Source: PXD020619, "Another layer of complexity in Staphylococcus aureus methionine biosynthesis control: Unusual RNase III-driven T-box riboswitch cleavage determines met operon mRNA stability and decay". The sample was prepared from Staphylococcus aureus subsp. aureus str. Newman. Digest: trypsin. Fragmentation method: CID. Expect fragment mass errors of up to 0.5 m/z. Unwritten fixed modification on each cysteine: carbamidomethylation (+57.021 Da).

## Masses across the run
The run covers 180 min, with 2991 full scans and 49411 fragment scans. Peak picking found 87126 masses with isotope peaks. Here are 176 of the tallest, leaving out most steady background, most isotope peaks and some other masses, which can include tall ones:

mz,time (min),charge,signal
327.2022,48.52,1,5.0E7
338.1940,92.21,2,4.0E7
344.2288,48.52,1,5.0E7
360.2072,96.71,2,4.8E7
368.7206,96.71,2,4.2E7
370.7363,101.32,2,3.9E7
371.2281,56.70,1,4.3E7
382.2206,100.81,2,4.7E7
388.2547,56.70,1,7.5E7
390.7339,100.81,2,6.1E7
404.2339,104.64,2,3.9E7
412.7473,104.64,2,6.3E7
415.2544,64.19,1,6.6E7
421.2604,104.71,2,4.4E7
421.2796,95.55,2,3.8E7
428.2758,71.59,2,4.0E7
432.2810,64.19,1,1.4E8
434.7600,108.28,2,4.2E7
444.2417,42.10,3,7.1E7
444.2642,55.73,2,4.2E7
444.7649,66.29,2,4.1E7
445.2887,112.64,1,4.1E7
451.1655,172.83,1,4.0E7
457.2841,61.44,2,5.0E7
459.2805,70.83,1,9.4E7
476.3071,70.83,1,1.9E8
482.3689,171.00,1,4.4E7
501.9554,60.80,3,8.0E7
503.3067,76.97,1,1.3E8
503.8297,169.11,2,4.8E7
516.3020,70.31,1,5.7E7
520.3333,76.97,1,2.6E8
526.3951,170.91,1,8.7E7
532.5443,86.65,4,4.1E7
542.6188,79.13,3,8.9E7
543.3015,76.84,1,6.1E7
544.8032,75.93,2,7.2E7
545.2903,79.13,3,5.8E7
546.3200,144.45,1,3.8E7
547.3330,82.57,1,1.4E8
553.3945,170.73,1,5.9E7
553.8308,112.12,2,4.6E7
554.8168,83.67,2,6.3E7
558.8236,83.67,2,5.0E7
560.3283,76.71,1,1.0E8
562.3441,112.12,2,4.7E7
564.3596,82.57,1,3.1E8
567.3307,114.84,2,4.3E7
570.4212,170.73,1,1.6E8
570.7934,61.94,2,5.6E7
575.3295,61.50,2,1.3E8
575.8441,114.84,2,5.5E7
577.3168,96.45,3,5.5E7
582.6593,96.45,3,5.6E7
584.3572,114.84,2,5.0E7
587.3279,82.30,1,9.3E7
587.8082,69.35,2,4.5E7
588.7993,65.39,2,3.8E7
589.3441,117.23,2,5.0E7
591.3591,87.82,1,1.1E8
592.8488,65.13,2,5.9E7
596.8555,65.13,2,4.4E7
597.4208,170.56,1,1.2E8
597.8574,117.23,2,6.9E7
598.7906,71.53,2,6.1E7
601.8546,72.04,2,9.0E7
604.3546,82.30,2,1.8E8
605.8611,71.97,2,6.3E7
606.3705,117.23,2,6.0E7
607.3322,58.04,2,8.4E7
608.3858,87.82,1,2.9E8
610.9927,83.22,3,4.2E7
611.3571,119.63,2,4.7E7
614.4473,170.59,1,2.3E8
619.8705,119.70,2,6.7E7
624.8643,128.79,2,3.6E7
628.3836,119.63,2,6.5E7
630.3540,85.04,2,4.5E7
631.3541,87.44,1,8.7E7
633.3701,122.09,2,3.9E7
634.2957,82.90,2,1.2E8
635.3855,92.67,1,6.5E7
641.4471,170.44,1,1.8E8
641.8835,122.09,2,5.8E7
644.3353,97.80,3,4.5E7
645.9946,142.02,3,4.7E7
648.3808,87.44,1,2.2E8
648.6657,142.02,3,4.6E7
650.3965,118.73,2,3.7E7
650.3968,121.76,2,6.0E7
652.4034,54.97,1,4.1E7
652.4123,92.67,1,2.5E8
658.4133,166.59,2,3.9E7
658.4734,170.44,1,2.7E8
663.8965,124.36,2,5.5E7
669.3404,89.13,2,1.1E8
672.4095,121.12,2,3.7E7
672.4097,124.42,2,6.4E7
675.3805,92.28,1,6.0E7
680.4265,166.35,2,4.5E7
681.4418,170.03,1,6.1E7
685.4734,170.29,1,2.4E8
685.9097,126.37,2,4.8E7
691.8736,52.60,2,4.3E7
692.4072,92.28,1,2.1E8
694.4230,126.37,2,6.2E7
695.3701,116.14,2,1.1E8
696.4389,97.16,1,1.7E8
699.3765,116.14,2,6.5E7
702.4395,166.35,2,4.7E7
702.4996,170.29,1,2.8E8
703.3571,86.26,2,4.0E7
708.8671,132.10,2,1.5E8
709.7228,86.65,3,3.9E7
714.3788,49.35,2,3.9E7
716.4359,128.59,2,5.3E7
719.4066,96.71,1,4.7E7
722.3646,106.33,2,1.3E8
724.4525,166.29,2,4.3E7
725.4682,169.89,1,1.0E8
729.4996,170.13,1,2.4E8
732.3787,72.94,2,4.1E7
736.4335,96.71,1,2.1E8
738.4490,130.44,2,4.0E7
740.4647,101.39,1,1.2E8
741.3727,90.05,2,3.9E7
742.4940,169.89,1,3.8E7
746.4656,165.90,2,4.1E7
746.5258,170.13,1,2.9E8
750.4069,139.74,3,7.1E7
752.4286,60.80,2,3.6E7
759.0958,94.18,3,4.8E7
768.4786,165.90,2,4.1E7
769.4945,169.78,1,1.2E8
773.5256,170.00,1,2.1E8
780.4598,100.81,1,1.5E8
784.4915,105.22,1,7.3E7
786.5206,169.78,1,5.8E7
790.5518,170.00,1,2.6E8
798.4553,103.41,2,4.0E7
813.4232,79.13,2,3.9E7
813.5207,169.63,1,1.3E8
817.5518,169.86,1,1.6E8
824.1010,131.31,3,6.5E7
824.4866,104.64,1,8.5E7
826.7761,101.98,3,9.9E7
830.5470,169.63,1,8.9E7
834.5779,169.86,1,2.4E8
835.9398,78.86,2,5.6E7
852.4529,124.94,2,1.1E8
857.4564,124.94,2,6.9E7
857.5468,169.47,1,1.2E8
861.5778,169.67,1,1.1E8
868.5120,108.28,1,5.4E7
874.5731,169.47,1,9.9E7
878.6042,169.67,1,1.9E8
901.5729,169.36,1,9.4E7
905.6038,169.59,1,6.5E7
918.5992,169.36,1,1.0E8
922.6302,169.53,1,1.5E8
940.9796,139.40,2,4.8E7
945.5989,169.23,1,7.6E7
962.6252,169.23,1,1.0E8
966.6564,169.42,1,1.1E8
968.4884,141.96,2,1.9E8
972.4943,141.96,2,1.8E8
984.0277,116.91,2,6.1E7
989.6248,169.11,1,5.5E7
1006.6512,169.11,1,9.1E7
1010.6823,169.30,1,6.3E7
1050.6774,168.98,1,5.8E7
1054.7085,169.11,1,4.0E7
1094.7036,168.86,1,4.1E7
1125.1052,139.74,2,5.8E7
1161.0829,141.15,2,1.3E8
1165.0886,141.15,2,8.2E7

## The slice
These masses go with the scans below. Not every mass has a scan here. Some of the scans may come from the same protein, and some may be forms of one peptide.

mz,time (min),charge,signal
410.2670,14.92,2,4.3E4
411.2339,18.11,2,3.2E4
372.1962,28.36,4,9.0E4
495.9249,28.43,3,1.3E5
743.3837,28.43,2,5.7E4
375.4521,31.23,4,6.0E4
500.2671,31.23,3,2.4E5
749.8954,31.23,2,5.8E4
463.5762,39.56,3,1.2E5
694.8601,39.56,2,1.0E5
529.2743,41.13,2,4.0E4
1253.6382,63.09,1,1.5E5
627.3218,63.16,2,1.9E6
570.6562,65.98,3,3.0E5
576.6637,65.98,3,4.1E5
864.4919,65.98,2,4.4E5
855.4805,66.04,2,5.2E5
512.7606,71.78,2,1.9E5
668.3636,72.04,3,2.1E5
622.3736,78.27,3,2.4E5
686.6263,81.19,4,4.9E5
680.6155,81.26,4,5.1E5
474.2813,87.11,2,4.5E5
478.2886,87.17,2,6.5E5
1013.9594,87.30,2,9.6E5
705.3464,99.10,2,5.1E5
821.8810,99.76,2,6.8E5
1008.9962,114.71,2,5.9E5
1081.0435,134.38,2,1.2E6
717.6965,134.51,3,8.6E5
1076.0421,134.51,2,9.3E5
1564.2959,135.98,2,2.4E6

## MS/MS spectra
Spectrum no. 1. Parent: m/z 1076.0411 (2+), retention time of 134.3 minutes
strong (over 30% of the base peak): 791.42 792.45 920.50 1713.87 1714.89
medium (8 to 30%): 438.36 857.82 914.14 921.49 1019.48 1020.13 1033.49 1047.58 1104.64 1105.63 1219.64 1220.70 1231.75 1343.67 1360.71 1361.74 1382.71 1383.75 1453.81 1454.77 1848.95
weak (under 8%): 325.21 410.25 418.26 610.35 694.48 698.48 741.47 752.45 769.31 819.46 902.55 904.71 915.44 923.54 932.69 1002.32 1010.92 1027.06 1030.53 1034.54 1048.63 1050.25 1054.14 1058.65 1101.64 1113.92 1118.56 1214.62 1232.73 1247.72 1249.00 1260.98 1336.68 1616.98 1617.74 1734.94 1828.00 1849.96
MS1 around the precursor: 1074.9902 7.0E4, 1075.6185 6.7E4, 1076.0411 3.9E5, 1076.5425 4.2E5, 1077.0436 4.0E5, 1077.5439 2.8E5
Putative IDs:
1. LPNLPYAYDALEPYIDQR, very high, 99%
Matched peaks: y6 at 791.42 | y14 at 1713.87 | y14 iso1 at 1714.89 | y6 iso1 at 792.45 | y7 at 920.50 | y11 at 1382.71 | y10 at 1219.64 | b12 at 1360.71 | y9 at 1104.64 | b12 iso1 at 1361.74 | y8 at 1033.49 | y11 iso1 at 1383.75 | y12 at 1453.81 | y15 2+ at 914.14 | y10 iso1 at 1220.70 | y14 2+ at 857.82 | y17 2+ or a9 at 1019.48 | y7 iso1 at 921.49 | y9 iso1 at 1105.63 | y12 iso1 at 1454.77 | b12-NH3 at 1343.67 | b16 at 1848.95 | b9 at 1047.58 | b11 at 1231.75 | b4 at 438.36 | y8 iso1 at 1034.54 | b16 iso1 at 1849.96 | b10 at 1118.56 | b11 iso1 at 1232.73 | a4 at 410.25 | b9 iso1 at 1048.63 | b8-NH3 at 915.44 | b11-NH3 at 1214.62 | y7-H2O at 902.55 | b9-NH3 at 1030.53 | b3 at 325.21 | b8 at 932.69 | y5 at 694.48 | b7-NH3 at 752.45 | b6 at 698.48 | y10 2+ at 610.35 | b10-NH3 at 1101.64 | a7 at 741.47 | y3 at 418.26

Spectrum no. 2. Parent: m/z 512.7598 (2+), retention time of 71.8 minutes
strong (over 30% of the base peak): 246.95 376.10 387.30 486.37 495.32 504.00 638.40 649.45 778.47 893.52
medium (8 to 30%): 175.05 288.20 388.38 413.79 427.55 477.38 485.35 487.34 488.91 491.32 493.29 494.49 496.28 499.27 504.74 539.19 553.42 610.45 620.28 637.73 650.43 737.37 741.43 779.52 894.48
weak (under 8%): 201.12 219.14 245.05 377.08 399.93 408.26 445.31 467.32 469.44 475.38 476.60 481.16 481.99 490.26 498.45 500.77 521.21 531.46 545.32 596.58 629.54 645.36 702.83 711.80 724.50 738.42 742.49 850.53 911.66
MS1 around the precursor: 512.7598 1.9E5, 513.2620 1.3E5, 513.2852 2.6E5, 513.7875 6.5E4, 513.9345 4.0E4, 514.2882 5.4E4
Putative IDs:
1. MDEYVVLR, very high, 99%
Matched peaks: p-H2O 2+ at 504.00 | y6 at 778.47 | y4 at 486.37 | y5 at 649.45 | y3 at 387.30 | y7 at 893.52 | b5 at 638.40 | b3 at 376.10 | b2 at 246.95 | y6 iso1 at 779.52 | b4 at 539.19 | y2 at 288.20 | y4 iso1 at 487.34 | y7 iso1 at 894.48 | y5 iso1 at 650.43 | b6 at 737.37 | b5-H2O at 620.28 | y3 iso1 at 388.38 | y1 at 175.05 | b7 at 850.53 | a2 at 219.14 | b3 iso1 at 377.08 | b4-H2O at 521.21 | b6 iso1 at 738.42

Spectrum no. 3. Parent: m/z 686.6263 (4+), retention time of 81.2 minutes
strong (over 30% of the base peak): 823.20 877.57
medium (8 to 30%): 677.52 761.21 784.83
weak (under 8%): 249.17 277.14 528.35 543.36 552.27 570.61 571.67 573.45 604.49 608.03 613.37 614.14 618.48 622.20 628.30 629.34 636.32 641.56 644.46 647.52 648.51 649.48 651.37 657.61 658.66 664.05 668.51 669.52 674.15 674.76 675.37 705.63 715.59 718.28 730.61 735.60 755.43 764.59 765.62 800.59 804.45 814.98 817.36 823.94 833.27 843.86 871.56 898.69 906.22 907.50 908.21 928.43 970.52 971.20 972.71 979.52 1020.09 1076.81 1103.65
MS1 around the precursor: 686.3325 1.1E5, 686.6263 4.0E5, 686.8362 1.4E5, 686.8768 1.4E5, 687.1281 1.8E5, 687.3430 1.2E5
Putative IDs:
1. IYDAELVETNK(+8)INEPGTIIETTK(+8)K(+8), very high, 99%
Matched peaks: y22 3+ at 823.20 | y23 3+ at 877.57 | y21 3+ at 784.83 | a6 at 677.52 | y20 3+ at 761.21 | y17 2+ at 970.52 | y12 2+ at 674.15 | y17 3+ at 647.52 | a2 at 249.17 | y18 2+ at 1020.09 | y6 at 735.60

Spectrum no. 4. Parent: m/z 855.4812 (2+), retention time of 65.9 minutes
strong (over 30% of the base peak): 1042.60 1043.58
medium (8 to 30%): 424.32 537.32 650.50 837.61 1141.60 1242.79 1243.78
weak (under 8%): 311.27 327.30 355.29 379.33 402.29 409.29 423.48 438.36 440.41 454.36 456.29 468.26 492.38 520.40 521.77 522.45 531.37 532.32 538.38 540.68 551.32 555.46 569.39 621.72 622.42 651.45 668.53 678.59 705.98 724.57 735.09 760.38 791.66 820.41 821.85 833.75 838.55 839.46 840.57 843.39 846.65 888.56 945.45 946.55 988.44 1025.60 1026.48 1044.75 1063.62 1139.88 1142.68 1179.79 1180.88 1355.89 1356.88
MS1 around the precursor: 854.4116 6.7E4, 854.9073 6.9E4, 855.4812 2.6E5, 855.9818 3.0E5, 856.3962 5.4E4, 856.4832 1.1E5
Putative IDs:
1. GALLITVPGKNDEVQR, very high, 99%
Matched peaks: y9 at 1042.60 | y9 iso1 at 1043.58 | y11 at 1242.79 | b7-H2O at 650.50 | y10 at 1141.60 | y11 iso1 at 1243.78 | y12 2+ at 678.59 | y10 iso1 at 1142.68 | y9 2+ at 521.77 | y12 at 1355.89 | y13 2+ at 735.09 | p-H2O 2+ at 846.65 | y8 at 945.45 | b7 at 668.53 | y4 at 531.37 | y9-NH3 at 1025.60 | b6 at 569.39 | y14 2+ at 791.66 | y6 at 760.38 | b4 at 355.29 | b5 at 468.26 | b12 at 1179.79 | b6-H2O at 551.32 | b7-H2O iso1 at 651.45 | a5 at 440.41 | y12 iso1 at 1356.88 | b12 iso1 at 1180.88 | y8 iso1 at 946.55 | y7 at 888.56 | y4 iso1 at 532.32 | y9-NH3 iso1 at 1026.48

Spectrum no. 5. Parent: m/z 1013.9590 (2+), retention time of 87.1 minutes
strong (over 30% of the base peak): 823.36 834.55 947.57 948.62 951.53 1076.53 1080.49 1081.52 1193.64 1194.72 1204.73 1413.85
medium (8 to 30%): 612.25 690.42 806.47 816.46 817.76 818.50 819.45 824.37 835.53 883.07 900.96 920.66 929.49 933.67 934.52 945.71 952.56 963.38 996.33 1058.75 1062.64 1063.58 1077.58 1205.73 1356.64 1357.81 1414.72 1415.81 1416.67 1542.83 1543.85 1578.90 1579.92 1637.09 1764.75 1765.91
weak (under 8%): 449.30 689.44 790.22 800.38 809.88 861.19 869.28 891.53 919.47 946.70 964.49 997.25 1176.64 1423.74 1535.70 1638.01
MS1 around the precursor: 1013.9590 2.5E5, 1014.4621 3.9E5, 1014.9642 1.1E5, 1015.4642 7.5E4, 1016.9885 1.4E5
Putative IDs:
1. LLEEEGYIEKPNYGEED, very high, 99%
Matched peaks: y7 at 823.36 | y8 at 951.53 | b8 at 947.57 | y10 at 1193.64 | b9 at 1076.53 | y9 at 1080.49 | y10 iso1 at 1194.72 | b8 iso1 at 948.62 | y12 at 1413.85 | y9 iso1 at 1081.52 | b7 at 834.55 | b10 at 1204.73 | b10 iso1 at 1205.73 | b9 iso1 at 1077.58 | a7 at 806.47 | y7 iso1 at 824.37 | y8 iso1 at 952.56 | y11 at 1356.64 | b13 at 1578.90 | b13 iso1 at 1579.92 | b12 at 1415.81 | y9-NH3 at 1063.58 | y12 iso1 at 1414.72 | b8-H2O at 929.49 | b14 2+ at 818.50 | b15 2+ at 883.07 | y5 at 612.25 | y15 2+ at 900.96 | b7-H2O at 816.46 | y8-NH3 at 934.52 | b7 iso1 at 835.53 | y13 iso1 at 1543.85 | y13 at 1542.83 | b12 iso1 at 1416.67 | y11 iso1 at 1357.81 | b13 2+ at 790.22 | y4 at 449.30 | a8 at 919.47

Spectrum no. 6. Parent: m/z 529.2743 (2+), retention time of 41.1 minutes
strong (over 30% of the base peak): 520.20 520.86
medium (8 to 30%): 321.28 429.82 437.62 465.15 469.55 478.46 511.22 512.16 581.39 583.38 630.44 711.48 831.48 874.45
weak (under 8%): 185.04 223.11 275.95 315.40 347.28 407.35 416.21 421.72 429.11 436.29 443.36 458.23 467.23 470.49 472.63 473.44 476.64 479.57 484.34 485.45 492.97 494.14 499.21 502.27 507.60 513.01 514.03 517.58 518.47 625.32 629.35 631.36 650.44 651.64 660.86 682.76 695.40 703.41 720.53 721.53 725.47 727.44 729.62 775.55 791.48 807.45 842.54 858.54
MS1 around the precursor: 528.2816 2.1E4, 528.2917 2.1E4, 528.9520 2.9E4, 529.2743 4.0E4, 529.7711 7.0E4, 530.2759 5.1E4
Putative IDs: unassigned

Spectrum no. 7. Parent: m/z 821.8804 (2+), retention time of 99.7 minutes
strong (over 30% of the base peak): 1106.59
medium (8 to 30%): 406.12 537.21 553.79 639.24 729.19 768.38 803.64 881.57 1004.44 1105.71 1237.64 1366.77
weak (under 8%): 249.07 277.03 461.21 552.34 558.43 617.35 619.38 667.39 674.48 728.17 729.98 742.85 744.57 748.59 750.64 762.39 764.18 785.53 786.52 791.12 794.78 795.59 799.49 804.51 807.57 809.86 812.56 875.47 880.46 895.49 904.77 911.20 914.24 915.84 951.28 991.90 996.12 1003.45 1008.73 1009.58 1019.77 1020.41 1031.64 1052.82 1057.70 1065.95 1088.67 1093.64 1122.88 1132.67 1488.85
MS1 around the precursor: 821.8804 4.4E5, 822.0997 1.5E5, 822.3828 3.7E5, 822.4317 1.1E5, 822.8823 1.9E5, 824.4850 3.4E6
Putative IDs:
1. FEEMPQLESSFYK(+8), very high, 99%
Matched peaks: y9 at 1106.59 | b3 at 406.12 | b4 at 537.21 | y11 at 1366.77 | y10 at 1237.64 | y9 2+ at 553.79 | y5 at 639.24 | y7 at 881.57 | y6 at 768.38 | b8 at 1004.44 | b2 at 277.03 | b7 at 875.47 | y12 2+ at 748.59 | y10 2+ at 619.38 | y8 at 1009.58 | a2 at 249.07 | b12 at 1488.85 | y9-H2O at 1088.67 | y4 at 552.34 | b6 at 762.39

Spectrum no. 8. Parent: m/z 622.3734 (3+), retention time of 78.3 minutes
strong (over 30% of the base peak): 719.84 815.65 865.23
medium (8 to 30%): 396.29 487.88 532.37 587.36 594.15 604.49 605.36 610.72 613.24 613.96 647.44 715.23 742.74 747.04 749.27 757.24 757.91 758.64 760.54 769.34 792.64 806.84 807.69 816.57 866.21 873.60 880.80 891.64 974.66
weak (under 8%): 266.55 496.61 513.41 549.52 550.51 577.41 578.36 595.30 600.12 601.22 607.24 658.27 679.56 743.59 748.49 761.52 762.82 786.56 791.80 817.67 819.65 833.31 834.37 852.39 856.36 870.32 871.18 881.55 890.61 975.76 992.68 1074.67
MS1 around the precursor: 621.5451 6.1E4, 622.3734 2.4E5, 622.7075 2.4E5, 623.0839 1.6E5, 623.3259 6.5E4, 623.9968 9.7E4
Putative IDs:
1. K(+8)VNSLEIVTLLDK(+8)PNR(+10), very high, 99%
Matched peaks: y14 2+ at 815.65 | y15 2+ at 865.23 | y8 2+ or b9-H2O 2+ at 487.88 | y5 at 647.44 | y3 at 396.29 | y4 at 532.37 | y6 at 760.54 | y13 2+ at 758.64 | y8 at 974.66 | y7 at 873.60 | y10 2+ at 594.15 | b7 at 792.64 | y12 2+ at 715.23 | b8 at 891.64 | b5 at 550.51 | y8 iso1 at 975.76 | b6 at 679.56 | y6 iso1 at 761.52 | b9 at 992.68

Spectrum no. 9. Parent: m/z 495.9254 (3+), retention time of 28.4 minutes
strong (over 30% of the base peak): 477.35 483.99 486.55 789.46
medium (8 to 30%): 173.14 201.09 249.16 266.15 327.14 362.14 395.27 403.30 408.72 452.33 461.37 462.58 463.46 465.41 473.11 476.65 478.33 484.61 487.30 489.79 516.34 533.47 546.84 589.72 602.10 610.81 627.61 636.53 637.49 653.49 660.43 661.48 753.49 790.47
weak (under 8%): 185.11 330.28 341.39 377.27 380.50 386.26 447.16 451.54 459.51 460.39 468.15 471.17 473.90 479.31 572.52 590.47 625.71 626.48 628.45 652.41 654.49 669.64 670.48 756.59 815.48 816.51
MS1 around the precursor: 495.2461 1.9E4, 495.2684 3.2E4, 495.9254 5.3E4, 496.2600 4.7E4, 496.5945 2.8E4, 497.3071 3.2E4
Putative IDs:
1. QHQYIYHIGQAK, very high, 99%
Matched peaks: y10 2+ at 610.81 | y5 at 516.34 | y6 at 653.49 | b8 3+ at 362.14 | y4 at 403.30 | b8-H2O 2+ at 533.47 | y9 2+ at 546.84 | y8 2+ at 465.41 | y2-NH3 at 201.09 | b2-NH3 at 249.16 | b2 at 266.15 | b5-H2O at 652.41 | b6-H2O at 815.48 | b3-NH3 at 377.27 | y4-NH3 at 386.26 | y6 iso1 at 654.49

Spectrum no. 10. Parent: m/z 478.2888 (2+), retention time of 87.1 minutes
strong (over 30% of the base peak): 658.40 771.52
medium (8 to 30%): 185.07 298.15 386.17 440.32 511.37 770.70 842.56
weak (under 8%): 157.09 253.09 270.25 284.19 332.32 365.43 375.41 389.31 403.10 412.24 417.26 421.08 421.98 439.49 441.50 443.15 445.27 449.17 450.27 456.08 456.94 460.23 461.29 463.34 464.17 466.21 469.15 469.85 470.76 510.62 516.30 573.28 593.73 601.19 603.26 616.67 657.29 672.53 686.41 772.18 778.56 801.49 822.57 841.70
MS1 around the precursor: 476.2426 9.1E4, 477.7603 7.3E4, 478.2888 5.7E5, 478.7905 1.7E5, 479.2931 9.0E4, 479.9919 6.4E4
Putative IDs:
1. IALFAGIDK(+8), very high, 99%
Matched peaks: y7 at 771.52 | y6 at 658.40 | b2 at 185.07 | y5 at 511.37 | y8 at 842.56 | y7 2+ at 386.17 | y4 at 440.32 | b3 at 298.15 | a2 at 157.09 | y2-NH3 at 253.09 | a4 at 417.26 | b4 at 445.27 | b5 at 516.30 | b7 at 686.41 | y4 iso1 at 441.50

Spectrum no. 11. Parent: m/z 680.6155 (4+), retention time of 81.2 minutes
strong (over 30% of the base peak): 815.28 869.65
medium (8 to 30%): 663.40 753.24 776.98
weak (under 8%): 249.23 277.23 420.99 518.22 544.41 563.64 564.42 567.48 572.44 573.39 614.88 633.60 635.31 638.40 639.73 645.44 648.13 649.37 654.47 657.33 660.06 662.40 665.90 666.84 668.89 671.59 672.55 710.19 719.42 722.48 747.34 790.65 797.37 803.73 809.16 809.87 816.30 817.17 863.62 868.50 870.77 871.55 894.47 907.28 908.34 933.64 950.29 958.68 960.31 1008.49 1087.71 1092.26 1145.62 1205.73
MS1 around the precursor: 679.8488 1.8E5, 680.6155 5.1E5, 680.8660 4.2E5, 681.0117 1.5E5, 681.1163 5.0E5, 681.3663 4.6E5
Relative to scan 3, this peptide measures about 24.04 Da lighter. Shifted by that mass, divided by the ion's charge: scan 3's y17 2+ to 958.68, y20 3+ to 753.24, y21 3+ to 776.98, y22 3+ to 815.28, y23 3+ to 869.65.
Putative IDs:
1. IYDAELVETNKINEPGTIIETTKK, very high, 99%
Matched peaks: y22 3+ at 815.28 | y23 3+ at 869.65 | y21 3+ at 776.98 | y20 3+ at 753.24 | y10 2+ at 544.41 | y17 2+ at 958.68 | a2 at 249.23 | y12 2+ at 665.90 | y19 3+ at 710.19 | y10 at 1087.71 | y13 2+ at 722.48

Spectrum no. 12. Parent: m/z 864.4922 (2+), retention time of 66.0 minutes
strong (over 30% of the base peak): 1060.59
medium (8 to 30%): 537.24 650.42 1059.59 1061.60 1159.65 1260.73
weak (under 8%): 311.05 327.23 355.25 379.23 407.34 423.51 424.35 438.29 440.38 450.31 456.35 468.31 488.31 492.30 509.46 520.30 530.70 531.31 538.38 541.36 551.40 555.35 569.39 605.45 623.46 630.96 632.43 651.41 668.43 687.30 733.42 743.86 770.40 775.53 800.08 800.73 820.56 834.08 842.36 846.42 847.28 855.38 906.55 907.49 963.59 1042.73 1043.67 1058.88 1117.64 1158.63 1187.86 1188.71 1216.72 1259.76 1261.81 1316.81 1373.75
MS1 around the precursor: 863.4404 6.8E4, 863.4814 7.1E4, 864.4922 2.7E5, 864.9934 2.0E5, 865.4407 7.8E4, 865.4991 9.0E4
Relative to scan 4, the neutral mass is about 18.02 Da heavier. Recurring here: scan 4's b4 and b6. Moved by the same mass: scan 4's y7 to 906.55, y8 to 963.59, y9 to 1060.59, y10 to 1159.65, y11 to 1260.73.
Putative IDs:
1. GALLITVPGK(+8)NDEVQR(+10), very high, 99%
Matched peaks: y9 at 1060.59 | y11 at 1260.73 | b11 2+ at 537.24 | y9 iso1 at 1061.60 | y10 at 1159.65 | b7-H2O at 650.42 | y12 at 1373.75 | y8 at 963.59 | b12 at 1187.86 | y14 2+ at 800.73 | b6 at 569.39 | b4 at 355.25 | y9-NH3 at 1043.67 | y11 2+ at 630.96 | y7 at 906.55 | y13 2+ at 743.86 | y6 at 770.40 | y11 iso1 at 1261.81 | b7-H2O iso1 at 651.41 | y7 iso1 at 907.49 | b12 iso1 at 1188.71

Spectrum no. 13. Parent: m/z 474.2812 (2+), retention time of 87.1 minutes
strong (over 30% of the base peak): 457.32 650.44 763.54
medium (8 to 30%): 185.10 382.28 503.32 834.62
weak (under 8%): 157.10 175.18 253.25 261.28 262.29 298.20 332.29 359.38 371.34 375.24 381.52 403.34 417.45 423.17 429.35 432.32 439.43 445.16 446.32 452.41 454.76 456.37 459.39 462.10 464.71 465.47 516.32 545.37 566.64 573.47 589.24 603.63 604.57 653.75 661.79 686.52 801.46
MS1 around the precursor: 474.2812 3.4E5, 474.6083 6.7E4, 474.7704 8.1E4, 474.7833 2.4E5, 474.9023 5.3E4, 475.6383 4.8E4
Against scan 10, the neutral mass is about 8.02 Da lighter. The peaks in common include that scan's b2, b3, b5 and b7. Moved by the same mass, divided by the ion's charge: scan 10's y4 to 432.32, y5 to 503.32, y6 to 650.44, y7 to 763.54, y7 2+ to 382.28.
Putative IDs:
1. IALFAGIDK, very high, 99%
Matched peaks: y7 at 763.54 | y6 at 650.44 | b2 at 185.10 | y5 at 503.32 | y8 at 834.62 | y7 2+ at 382.28 | p-H2O 2+ at 465.47 | b3 at 298.20 | y4 at 432.32 | a2 at 157.10 | b5 at 516.32 | b7 at 686.52

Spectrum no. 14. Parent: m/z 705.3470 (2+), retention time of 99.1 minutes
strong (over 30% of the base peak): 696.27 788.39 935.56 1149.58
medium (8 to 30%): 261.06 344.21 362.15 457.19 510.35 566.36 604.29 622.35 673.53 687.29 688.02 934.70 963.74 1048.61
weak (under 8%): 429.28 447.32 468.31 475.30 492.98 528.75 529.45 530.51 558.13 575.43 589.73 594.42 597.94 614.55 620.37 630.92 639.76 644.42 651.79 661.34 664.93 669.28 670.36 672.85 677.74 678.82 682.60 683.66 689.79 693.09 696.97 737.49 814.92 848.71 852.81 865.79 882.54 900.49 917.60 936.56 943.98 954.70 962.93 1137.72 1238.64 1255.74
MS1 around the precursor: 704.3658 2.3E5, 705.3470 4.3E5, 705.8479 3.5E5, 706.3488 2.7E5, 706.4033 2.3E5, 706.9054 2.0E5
Putative IDs:
1. METIFDYNQIK(+8), very high, 99%
Matched peaks: y7 at 935.56 | y6 at 788.39 | p-H2O 2+ at 696.27 | y9 at 1149.58 | y5 at 673.53 | b3-H2O at 344.21 | y8 at 1048.61 | b4-H2O at 457.19 | y9-H2O 2+ at 566.36 | b3 at 362.15 | b5-H2O at 604.29 | b2 at 261.06 | y4 at 510.35 | b5 at 622.35 | b6 at 737.49 | a4 at 447.32 | b4 at 475.30 | y9 2+ at 575.43 | b10 at 1255.74 | y7-H2O at 917.60 | b10-NH3 at 1238.64 | y7 2+ at 468.31 | y7 iso1 at 936.56 | b7 at 900.49

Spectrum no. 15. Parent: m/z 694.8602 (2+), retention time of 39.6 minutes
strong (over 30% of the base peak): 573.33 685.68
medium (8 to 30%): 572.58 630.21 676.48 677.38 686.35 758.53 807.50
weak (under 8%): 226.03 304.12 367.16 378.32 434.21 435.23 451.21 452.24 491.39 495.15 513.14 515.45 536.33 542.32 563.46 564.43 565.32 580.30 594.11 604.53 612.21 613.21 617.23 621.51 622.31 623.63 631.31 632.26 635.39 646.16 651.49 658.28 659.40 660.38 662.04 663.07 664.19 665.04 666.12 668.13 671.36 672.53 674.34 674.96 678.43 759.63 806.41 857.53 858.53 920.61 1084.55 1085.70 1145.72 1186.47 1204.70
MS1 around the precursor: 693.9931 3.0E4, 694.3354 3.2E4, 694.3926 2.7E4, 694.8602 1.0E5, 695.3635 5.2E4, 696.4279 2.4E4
Putative IDs:
1. ENPQIK(+8)EEIDR(+10), very high, 99%
Matched peaks: p-H2O 2+ at 685.68 | y9 2+ at 573.33 | y10 2+ at 630.21 | y6 at 807.50 | y5 at 671.36 | b4-NH3 at 452.24 | b4-H2O at 451.21 | y9 at 1145.72 | y7 at 920.61 | b10 at 1204.70 | y4 at 542.32 | y5 iso1 at 672.53

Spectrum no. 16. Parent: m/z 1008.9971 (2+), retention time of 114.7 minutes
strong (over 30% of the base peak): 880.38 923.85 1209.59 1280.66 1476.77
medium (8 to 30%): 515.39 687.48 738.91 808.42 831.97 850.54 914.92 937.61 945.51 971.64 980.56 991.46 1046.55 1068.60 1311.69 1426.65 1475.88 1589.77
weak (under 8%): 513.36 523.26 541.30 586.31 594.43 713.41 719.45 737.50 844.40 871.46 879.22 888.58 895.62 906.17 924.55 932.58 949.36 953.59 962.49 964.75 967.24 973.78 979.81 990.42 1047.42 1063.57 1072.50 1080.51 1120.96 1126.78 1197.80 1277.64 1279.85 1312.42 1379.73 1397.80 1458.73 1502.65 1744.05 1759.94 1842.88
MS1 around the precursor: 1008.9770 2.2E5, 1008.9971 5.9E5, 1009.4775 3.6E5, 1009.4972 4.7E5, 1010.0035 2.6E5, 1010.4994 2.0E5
Putative IDs:
1. GLSPWPVAYTTMDDTNLK(+8), very high, 99%
Matched peaks: y15 2+ at 880.38 | y13 at 1476.77 | y16 2+ at 923.85 | y10 at 1209.59 | y11 at 1280.66 | y9 at 1046.55 | y16-H2O 2+ at 914.92 | y14 2+ at 831.97 | y13 2+ at 738.91 | y17 2+ at 980.56 | b8 at 808.42 | y8 at 945.51 | b9 at 971.64 | b7 at 737.50 | b7-H2O at 719.45 | b5 at 541.30 | a5 at 513.36 | y7 at 844.40 | y6 at 713.41 | y13-H2O at 1458.73 | b9-H2O at 953.59 | b5-H2O at 523.26 | y12 at 1379.73 | y9 iso1 at 1047.42 | b10 at 1072.50 | y15 at 1759.94

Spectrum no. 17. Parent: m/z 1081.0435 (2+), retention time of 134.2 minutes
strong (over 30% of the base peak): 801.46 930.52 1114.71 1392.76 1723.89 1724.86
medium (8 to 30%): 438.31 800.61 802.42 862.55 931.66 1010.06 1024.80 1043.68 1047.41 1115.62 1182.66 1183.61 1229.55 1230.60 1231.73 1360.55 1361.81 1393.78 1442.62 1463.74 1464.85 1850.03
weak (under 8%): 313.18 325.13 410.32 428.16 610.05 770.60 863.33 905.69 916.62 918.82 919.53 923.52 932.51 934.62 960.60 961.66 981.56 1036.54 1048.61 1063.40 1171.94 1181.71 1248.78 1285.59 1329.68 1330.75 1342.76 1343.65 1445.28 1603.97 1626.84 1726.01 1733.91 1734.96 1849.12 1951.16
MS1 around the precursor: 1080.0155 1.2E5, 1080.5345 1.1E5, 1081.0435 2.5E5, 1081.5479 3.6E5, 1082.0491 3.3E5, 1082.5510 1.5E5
Against scan 1, the neutral mass is about 10.00 Da heavier. Shared peaks include that scan's b3, b4, b8, b11 and b16. Shifted by that mass: scan 1's y3 to 428.16, y6 to 801.46, y7 to 930.52, y8 to 1043.68, y9 to 1114.71.
Putative IDs:
1. LPNLPYAYDALEPYIDQR(+10), very high, 99%
Matched peaks: y6 at 801.46 | y14 at 1723.89 | y14 iso1 at 1724.86 | y7 at 930.52 | y11 at 1392.76 | y9 at 1114.71 | y6 iso1 at 802.42 | y10 at 1229.55 | y12 at 1463.74 | y17 2+ at 1024.80 | y14 2+ at 862.55 | y11 iso1 at 1393.78 | y8 at 1043.68 | y7 iso1 at 931.66 | y10 iso1 at 1230.60 | y9 iso1 at 1115.62 | b11 at 1231.73 | y12 iso1 at 1464.85 | b4 at 438.31 | b16 iso1 at 1850.03 | b15 iso1 at 1734.96 | b16 at 1849.12 | y13 at 1626.84 | b12-H2O at 1342.76 | y2 at 313.18 | y3 at 428.16 | b15 at 1733.91 | b8 at 932.51 | b3 at 325.13 | b14-NH3 at 1603.97

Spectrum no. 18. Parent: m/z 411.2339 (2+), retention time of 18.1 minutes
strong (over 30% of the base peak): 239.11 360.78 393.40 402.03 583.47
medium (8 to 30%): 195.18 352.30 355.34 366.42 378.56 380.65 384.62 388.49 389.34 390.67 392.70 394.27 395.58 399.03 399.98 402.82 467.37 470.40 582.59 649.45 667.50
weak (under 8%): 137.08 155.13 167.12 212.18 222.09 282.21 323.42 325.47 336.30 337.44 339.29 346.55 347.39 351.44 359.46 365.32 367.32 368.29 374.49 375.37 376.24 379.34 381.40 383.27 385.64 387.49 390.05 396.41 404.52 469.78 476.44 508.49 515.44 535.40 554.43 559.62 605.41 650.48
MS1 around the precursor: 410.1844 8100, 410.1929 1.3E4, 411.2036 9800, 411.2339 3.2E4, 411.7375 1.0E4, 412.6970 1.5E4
Putative IDs:
1. THIDSIK(+8), very high, 99%
Matched peaks: p-H2O 2+ at 402.03 | y5 at 583.47 | y6 2+ at 360.78 | b2 at 239.11 | y3 at 355.34 | b4 at 467.37 | b6-H2O at 649.45 | y4 at 470.40 | b3 at 352.30 | b6 at 667.50 | y1 at 155.13 | b5 at 554.43 | b6-H2O iso1 at 650.48

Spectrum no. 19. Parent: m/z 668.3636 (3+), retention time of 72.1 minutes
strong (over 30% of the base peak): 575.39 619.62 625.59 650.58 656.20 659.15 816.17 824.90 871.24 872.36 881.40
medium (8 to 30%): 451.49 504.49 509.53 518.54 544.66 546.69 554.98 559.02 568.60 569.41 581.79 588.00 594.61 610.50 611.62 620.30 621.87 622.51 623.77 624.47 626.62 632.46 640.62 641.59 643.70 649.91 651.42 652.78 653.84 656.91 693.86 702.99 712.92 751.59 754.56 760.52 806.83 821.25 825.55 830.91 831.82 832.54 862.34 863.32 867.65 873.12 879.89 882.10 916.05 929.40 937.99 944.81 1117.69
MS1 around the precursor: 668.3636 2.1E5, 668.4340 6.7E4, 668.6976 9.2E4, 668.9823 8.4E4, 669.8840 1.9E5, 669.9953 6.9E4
Putative IDs:
1. GAILEDK(+8)YHTLIQQTEK(+8), very high, 99%
Matched peaks: y14 2+ at 881.40 | b11 2+ at 625.59 | y13 2+ at 824.90 | y12 2+ at 760.52 | y15 2+ at 937.99 | y6 at 754.56 | y11 2+ at 702.99 | b9 2+ at 518.54 | y7 at 867.65

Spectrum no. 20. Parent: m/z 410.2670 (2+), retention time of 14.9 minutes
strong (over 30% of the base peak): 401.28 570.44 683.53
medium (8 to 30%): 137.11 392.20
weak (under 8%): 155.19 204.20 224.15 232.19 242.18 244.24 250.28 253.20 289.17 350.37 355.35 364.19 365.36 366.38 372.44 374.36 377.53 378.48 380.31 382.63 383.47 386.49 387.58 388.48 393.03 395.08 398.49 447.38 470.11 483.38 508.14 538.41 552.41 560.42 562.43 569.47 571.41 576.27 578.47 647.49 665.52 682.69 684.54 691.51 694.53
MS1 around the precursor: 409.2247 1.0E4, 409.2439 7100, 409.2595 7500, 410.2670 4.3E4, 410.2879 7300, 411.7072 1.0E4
Putative IDs:
1. K(+8)LSGAISK(+8), very high, 99%
Matched peaks: p-H2O 2+ at 401.28 | y6 at 570.44 | y7 at 683.53 | y1-H2O at 137.11 | b6 at 578.47 | y2 at 242.18 | b2-H2O at 232.19 | y5 at 483.38 | b2 at 250.28 | y6 iso1 at 571.41 | y7 iso1 at 684.54

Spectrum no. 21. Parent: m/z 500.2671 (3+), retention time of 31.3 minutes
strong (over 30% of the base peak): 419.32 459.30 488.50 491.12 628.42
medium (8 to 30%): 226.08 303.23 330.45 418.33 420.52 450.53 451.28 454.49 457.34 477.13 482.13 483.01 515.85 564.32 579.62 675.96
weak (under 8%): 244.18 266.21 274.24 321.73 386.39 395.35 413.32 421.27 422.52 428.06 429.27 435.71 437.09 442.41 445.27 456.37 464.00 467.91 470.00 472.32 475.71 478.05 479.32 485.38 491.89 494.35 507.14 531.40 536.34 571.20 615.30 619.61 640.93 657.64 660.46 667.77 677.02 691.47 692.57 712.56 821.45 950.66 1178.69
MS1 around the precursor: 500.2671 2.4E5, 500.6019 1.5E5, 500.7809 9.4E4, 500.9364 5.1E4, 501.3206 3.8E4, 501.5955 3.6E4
Putative IDs:
1. ENPQIKEEIDRK, very high, 99%
Matched peaks: y10 2+ at 628.42 | y10 3+ at 419.32 | y7 2+ at 459.30 | b5-H2O at 564.32 | b2-H2O at 226.08 | y8 2+ at 515.85 | y3 at 418.33 | y2 at 303.23 | y11 3+ at 457.34 | y9 2+ at 579.62 | y7-H2O 2+ at 450.53 | b7-H2O at 821.45 | y6 2+ at 395.35 | y4 at 531.40 | y5 at 660.46 | b2 at 244.18

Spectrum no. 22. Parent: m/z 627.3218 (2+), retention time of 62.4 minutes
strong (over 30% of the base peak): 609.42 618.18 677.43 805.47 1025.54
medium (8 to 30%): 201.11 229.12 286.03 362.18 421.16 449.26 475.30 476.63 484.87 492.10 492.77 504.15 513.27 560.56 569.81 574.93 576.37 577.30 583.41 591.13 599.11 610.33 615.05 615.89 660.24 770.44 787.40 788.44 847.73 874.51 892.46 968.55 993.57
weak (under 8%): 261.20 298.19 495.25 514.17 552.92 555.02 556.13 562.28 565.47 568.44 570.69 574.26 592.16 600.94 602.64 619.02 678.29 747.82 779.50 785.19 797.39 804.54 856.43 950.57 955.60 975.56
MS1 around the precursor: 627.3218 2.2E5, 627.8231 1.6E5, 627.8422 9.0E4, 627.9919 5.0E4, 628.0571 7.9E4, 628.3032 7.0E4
Putative IDs:
1. DLGYQTTLTNK, very high, 99%
Matched peaks: p-H2O 2+ at 618.18 | y9 at 1025.54 | y7 at 805.47 | y6 at 677.43 | y3 at 362.18 | y8 at 968.55 | y5 at 576.37 | b4 at 449.26 | y4 at 475.30 | b8 at 892.46 | b3 at 286.03 | y9 2+ at 513.27 | a2 at 201.11 | a4 at 421.16 | y10 2+ at 569.81 | b2 at 229.12 | b8-H2O at 874.51 | y8 2+ at 484.87 | b9 at 993.57 | b9-H2O at 975.56 | b6 at 678.29 | b7 at 779.50 | y8-H2O at 950.57 | y2 at 261.20

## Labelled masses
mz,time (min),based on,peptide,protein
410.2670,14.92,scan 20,K(+8)LSGAISK(+8),recA
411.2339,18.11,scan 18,THIDSIK(+8),Uncharacterized protein (A0A0H3K8J2)
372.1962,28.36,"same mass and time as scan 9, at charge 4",QHQYIYHIGQAK,Uncharacterized protein (A0A0H3KAA6)
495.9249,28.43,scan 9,QHQYIYHIGQAK,Uncharacterized protein (A0A0H3KAA6)
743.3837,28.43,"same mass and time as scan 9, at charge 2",QHQYIYHIGQAK,Uncharacterized protein (A0A0H3KAA6)
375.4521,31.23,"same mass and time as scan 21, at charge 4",ENPQIKEEIDRK,recA
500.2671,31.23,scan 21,ENPQIKEEIDRK,recA
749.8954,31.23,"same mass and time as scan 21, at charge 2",ENPQIKEEIDRK,recA
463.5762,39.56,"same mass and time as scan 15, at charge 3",ENPQIK(+8)EEIDR(+10),recA
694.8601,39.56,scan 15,ENPQIK(+8)EEIDR(+10),recA
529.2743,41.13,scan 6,unknown,-
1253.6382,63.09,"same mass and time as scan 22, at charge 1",DLGYQTTLTNK,Uncharacterized protein (A0A0H3K8J2)
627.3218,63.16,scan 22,DLGYQTTLTNK,Uncharacterized protein (A0A0H3K8J2)
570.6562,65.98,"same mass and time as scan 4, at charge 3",GALLITVPGKNDEVQR,Uncharacterized protein (A0A0H3K8J2)
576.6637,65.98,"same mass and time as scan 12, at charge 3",GALLITVPGK(+8)NDEVQR(+10),Uncharacterized protein (A0A0H3K8J2)
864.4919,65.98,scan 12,GALLITVPGK(+8)NDEVQR(+10),Uncharacterized protein (A0A0H3K8J2)
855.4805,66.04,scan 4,GALLITVPGKNDEVQR,Uncharacterized protein (A0A0H3K8J2)
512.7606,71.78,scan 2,MDEYVVLR,NAD dependent epimerase/dehydratase family protein (A0A0H3KIN8)
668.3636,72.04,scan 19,GAILEDK(+8)YHTLIQQTEK(+8),Uncharacterized protein (A0A0H3KAA6)
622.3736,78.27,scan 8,K(+8)VNSLEIVTLLDK(+8)PNR(+10),hpt
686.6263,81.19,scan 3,IYDAELVETNK(+8)INEPGTIIETTK(+8)K(+8),fmt
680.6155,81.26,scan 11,IYDAELVETNKINEPGTIIETTKK,fmt
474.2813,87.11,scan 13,IALFAGIDK,fabZ
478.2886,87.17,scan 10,IALFAGIDK(+8),fabZ
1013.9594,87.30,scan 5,LLEEEGYIEKPNYGEED,coaE
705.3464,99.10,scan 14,METIFDYNQIK(+8),fabZ
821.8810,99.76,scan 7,FEEMPQLESSFYK(+8),Uncharacterized protein (A0A0H3KAA6)
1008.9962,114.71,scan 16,GLSPWPVAYTTMDDTNLK(+8),fmt
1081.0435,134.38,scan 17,LPNLPYAYDALEPYIDQR(+10),sodM
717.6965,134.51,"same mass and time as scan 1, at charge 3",LPNLPYAYDALEPYIDQR,sodM
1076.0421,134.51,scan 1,LPNLPYAYDALEPYIDQR,sodM
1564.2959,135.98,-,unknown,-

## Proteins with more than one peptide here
- Scans 3, 11 and 16: 2 peptides of Methionyl-tRNA formyltransferase (fmt, A6QGB6). These scans cover residues 226-267 of its 311 residues.
- Scans 4, 12, 18 and 22: 3 peptides of Uncharacterized protein (NWMN_1278, A0A0H3K8J2). These scans cover residues 34-60 and 322-328 of its 343 residues.
- Scans 7, 9 and 19: 3 peptides of Uncharacterized protein (NWMN_2348, A0A0H3KAA6). These scans cover residues 72-88, 145-157 and 163-174 of its 199 residues.
- Scans 10, 13 and 14: 2 peptides of 3-hydroxyacyl-[acyl-carrier-protein] dehydratase FabZ (fabZ, A6QIU3). These scans cover residues 1-11 and 85-93 of its 146 residues.
- Scans 15, 20 and 21: 3 peptides of Protein RecA (recA, A6QGI4). These scans cover residues 176-183 and 310-321 of its 347 residues.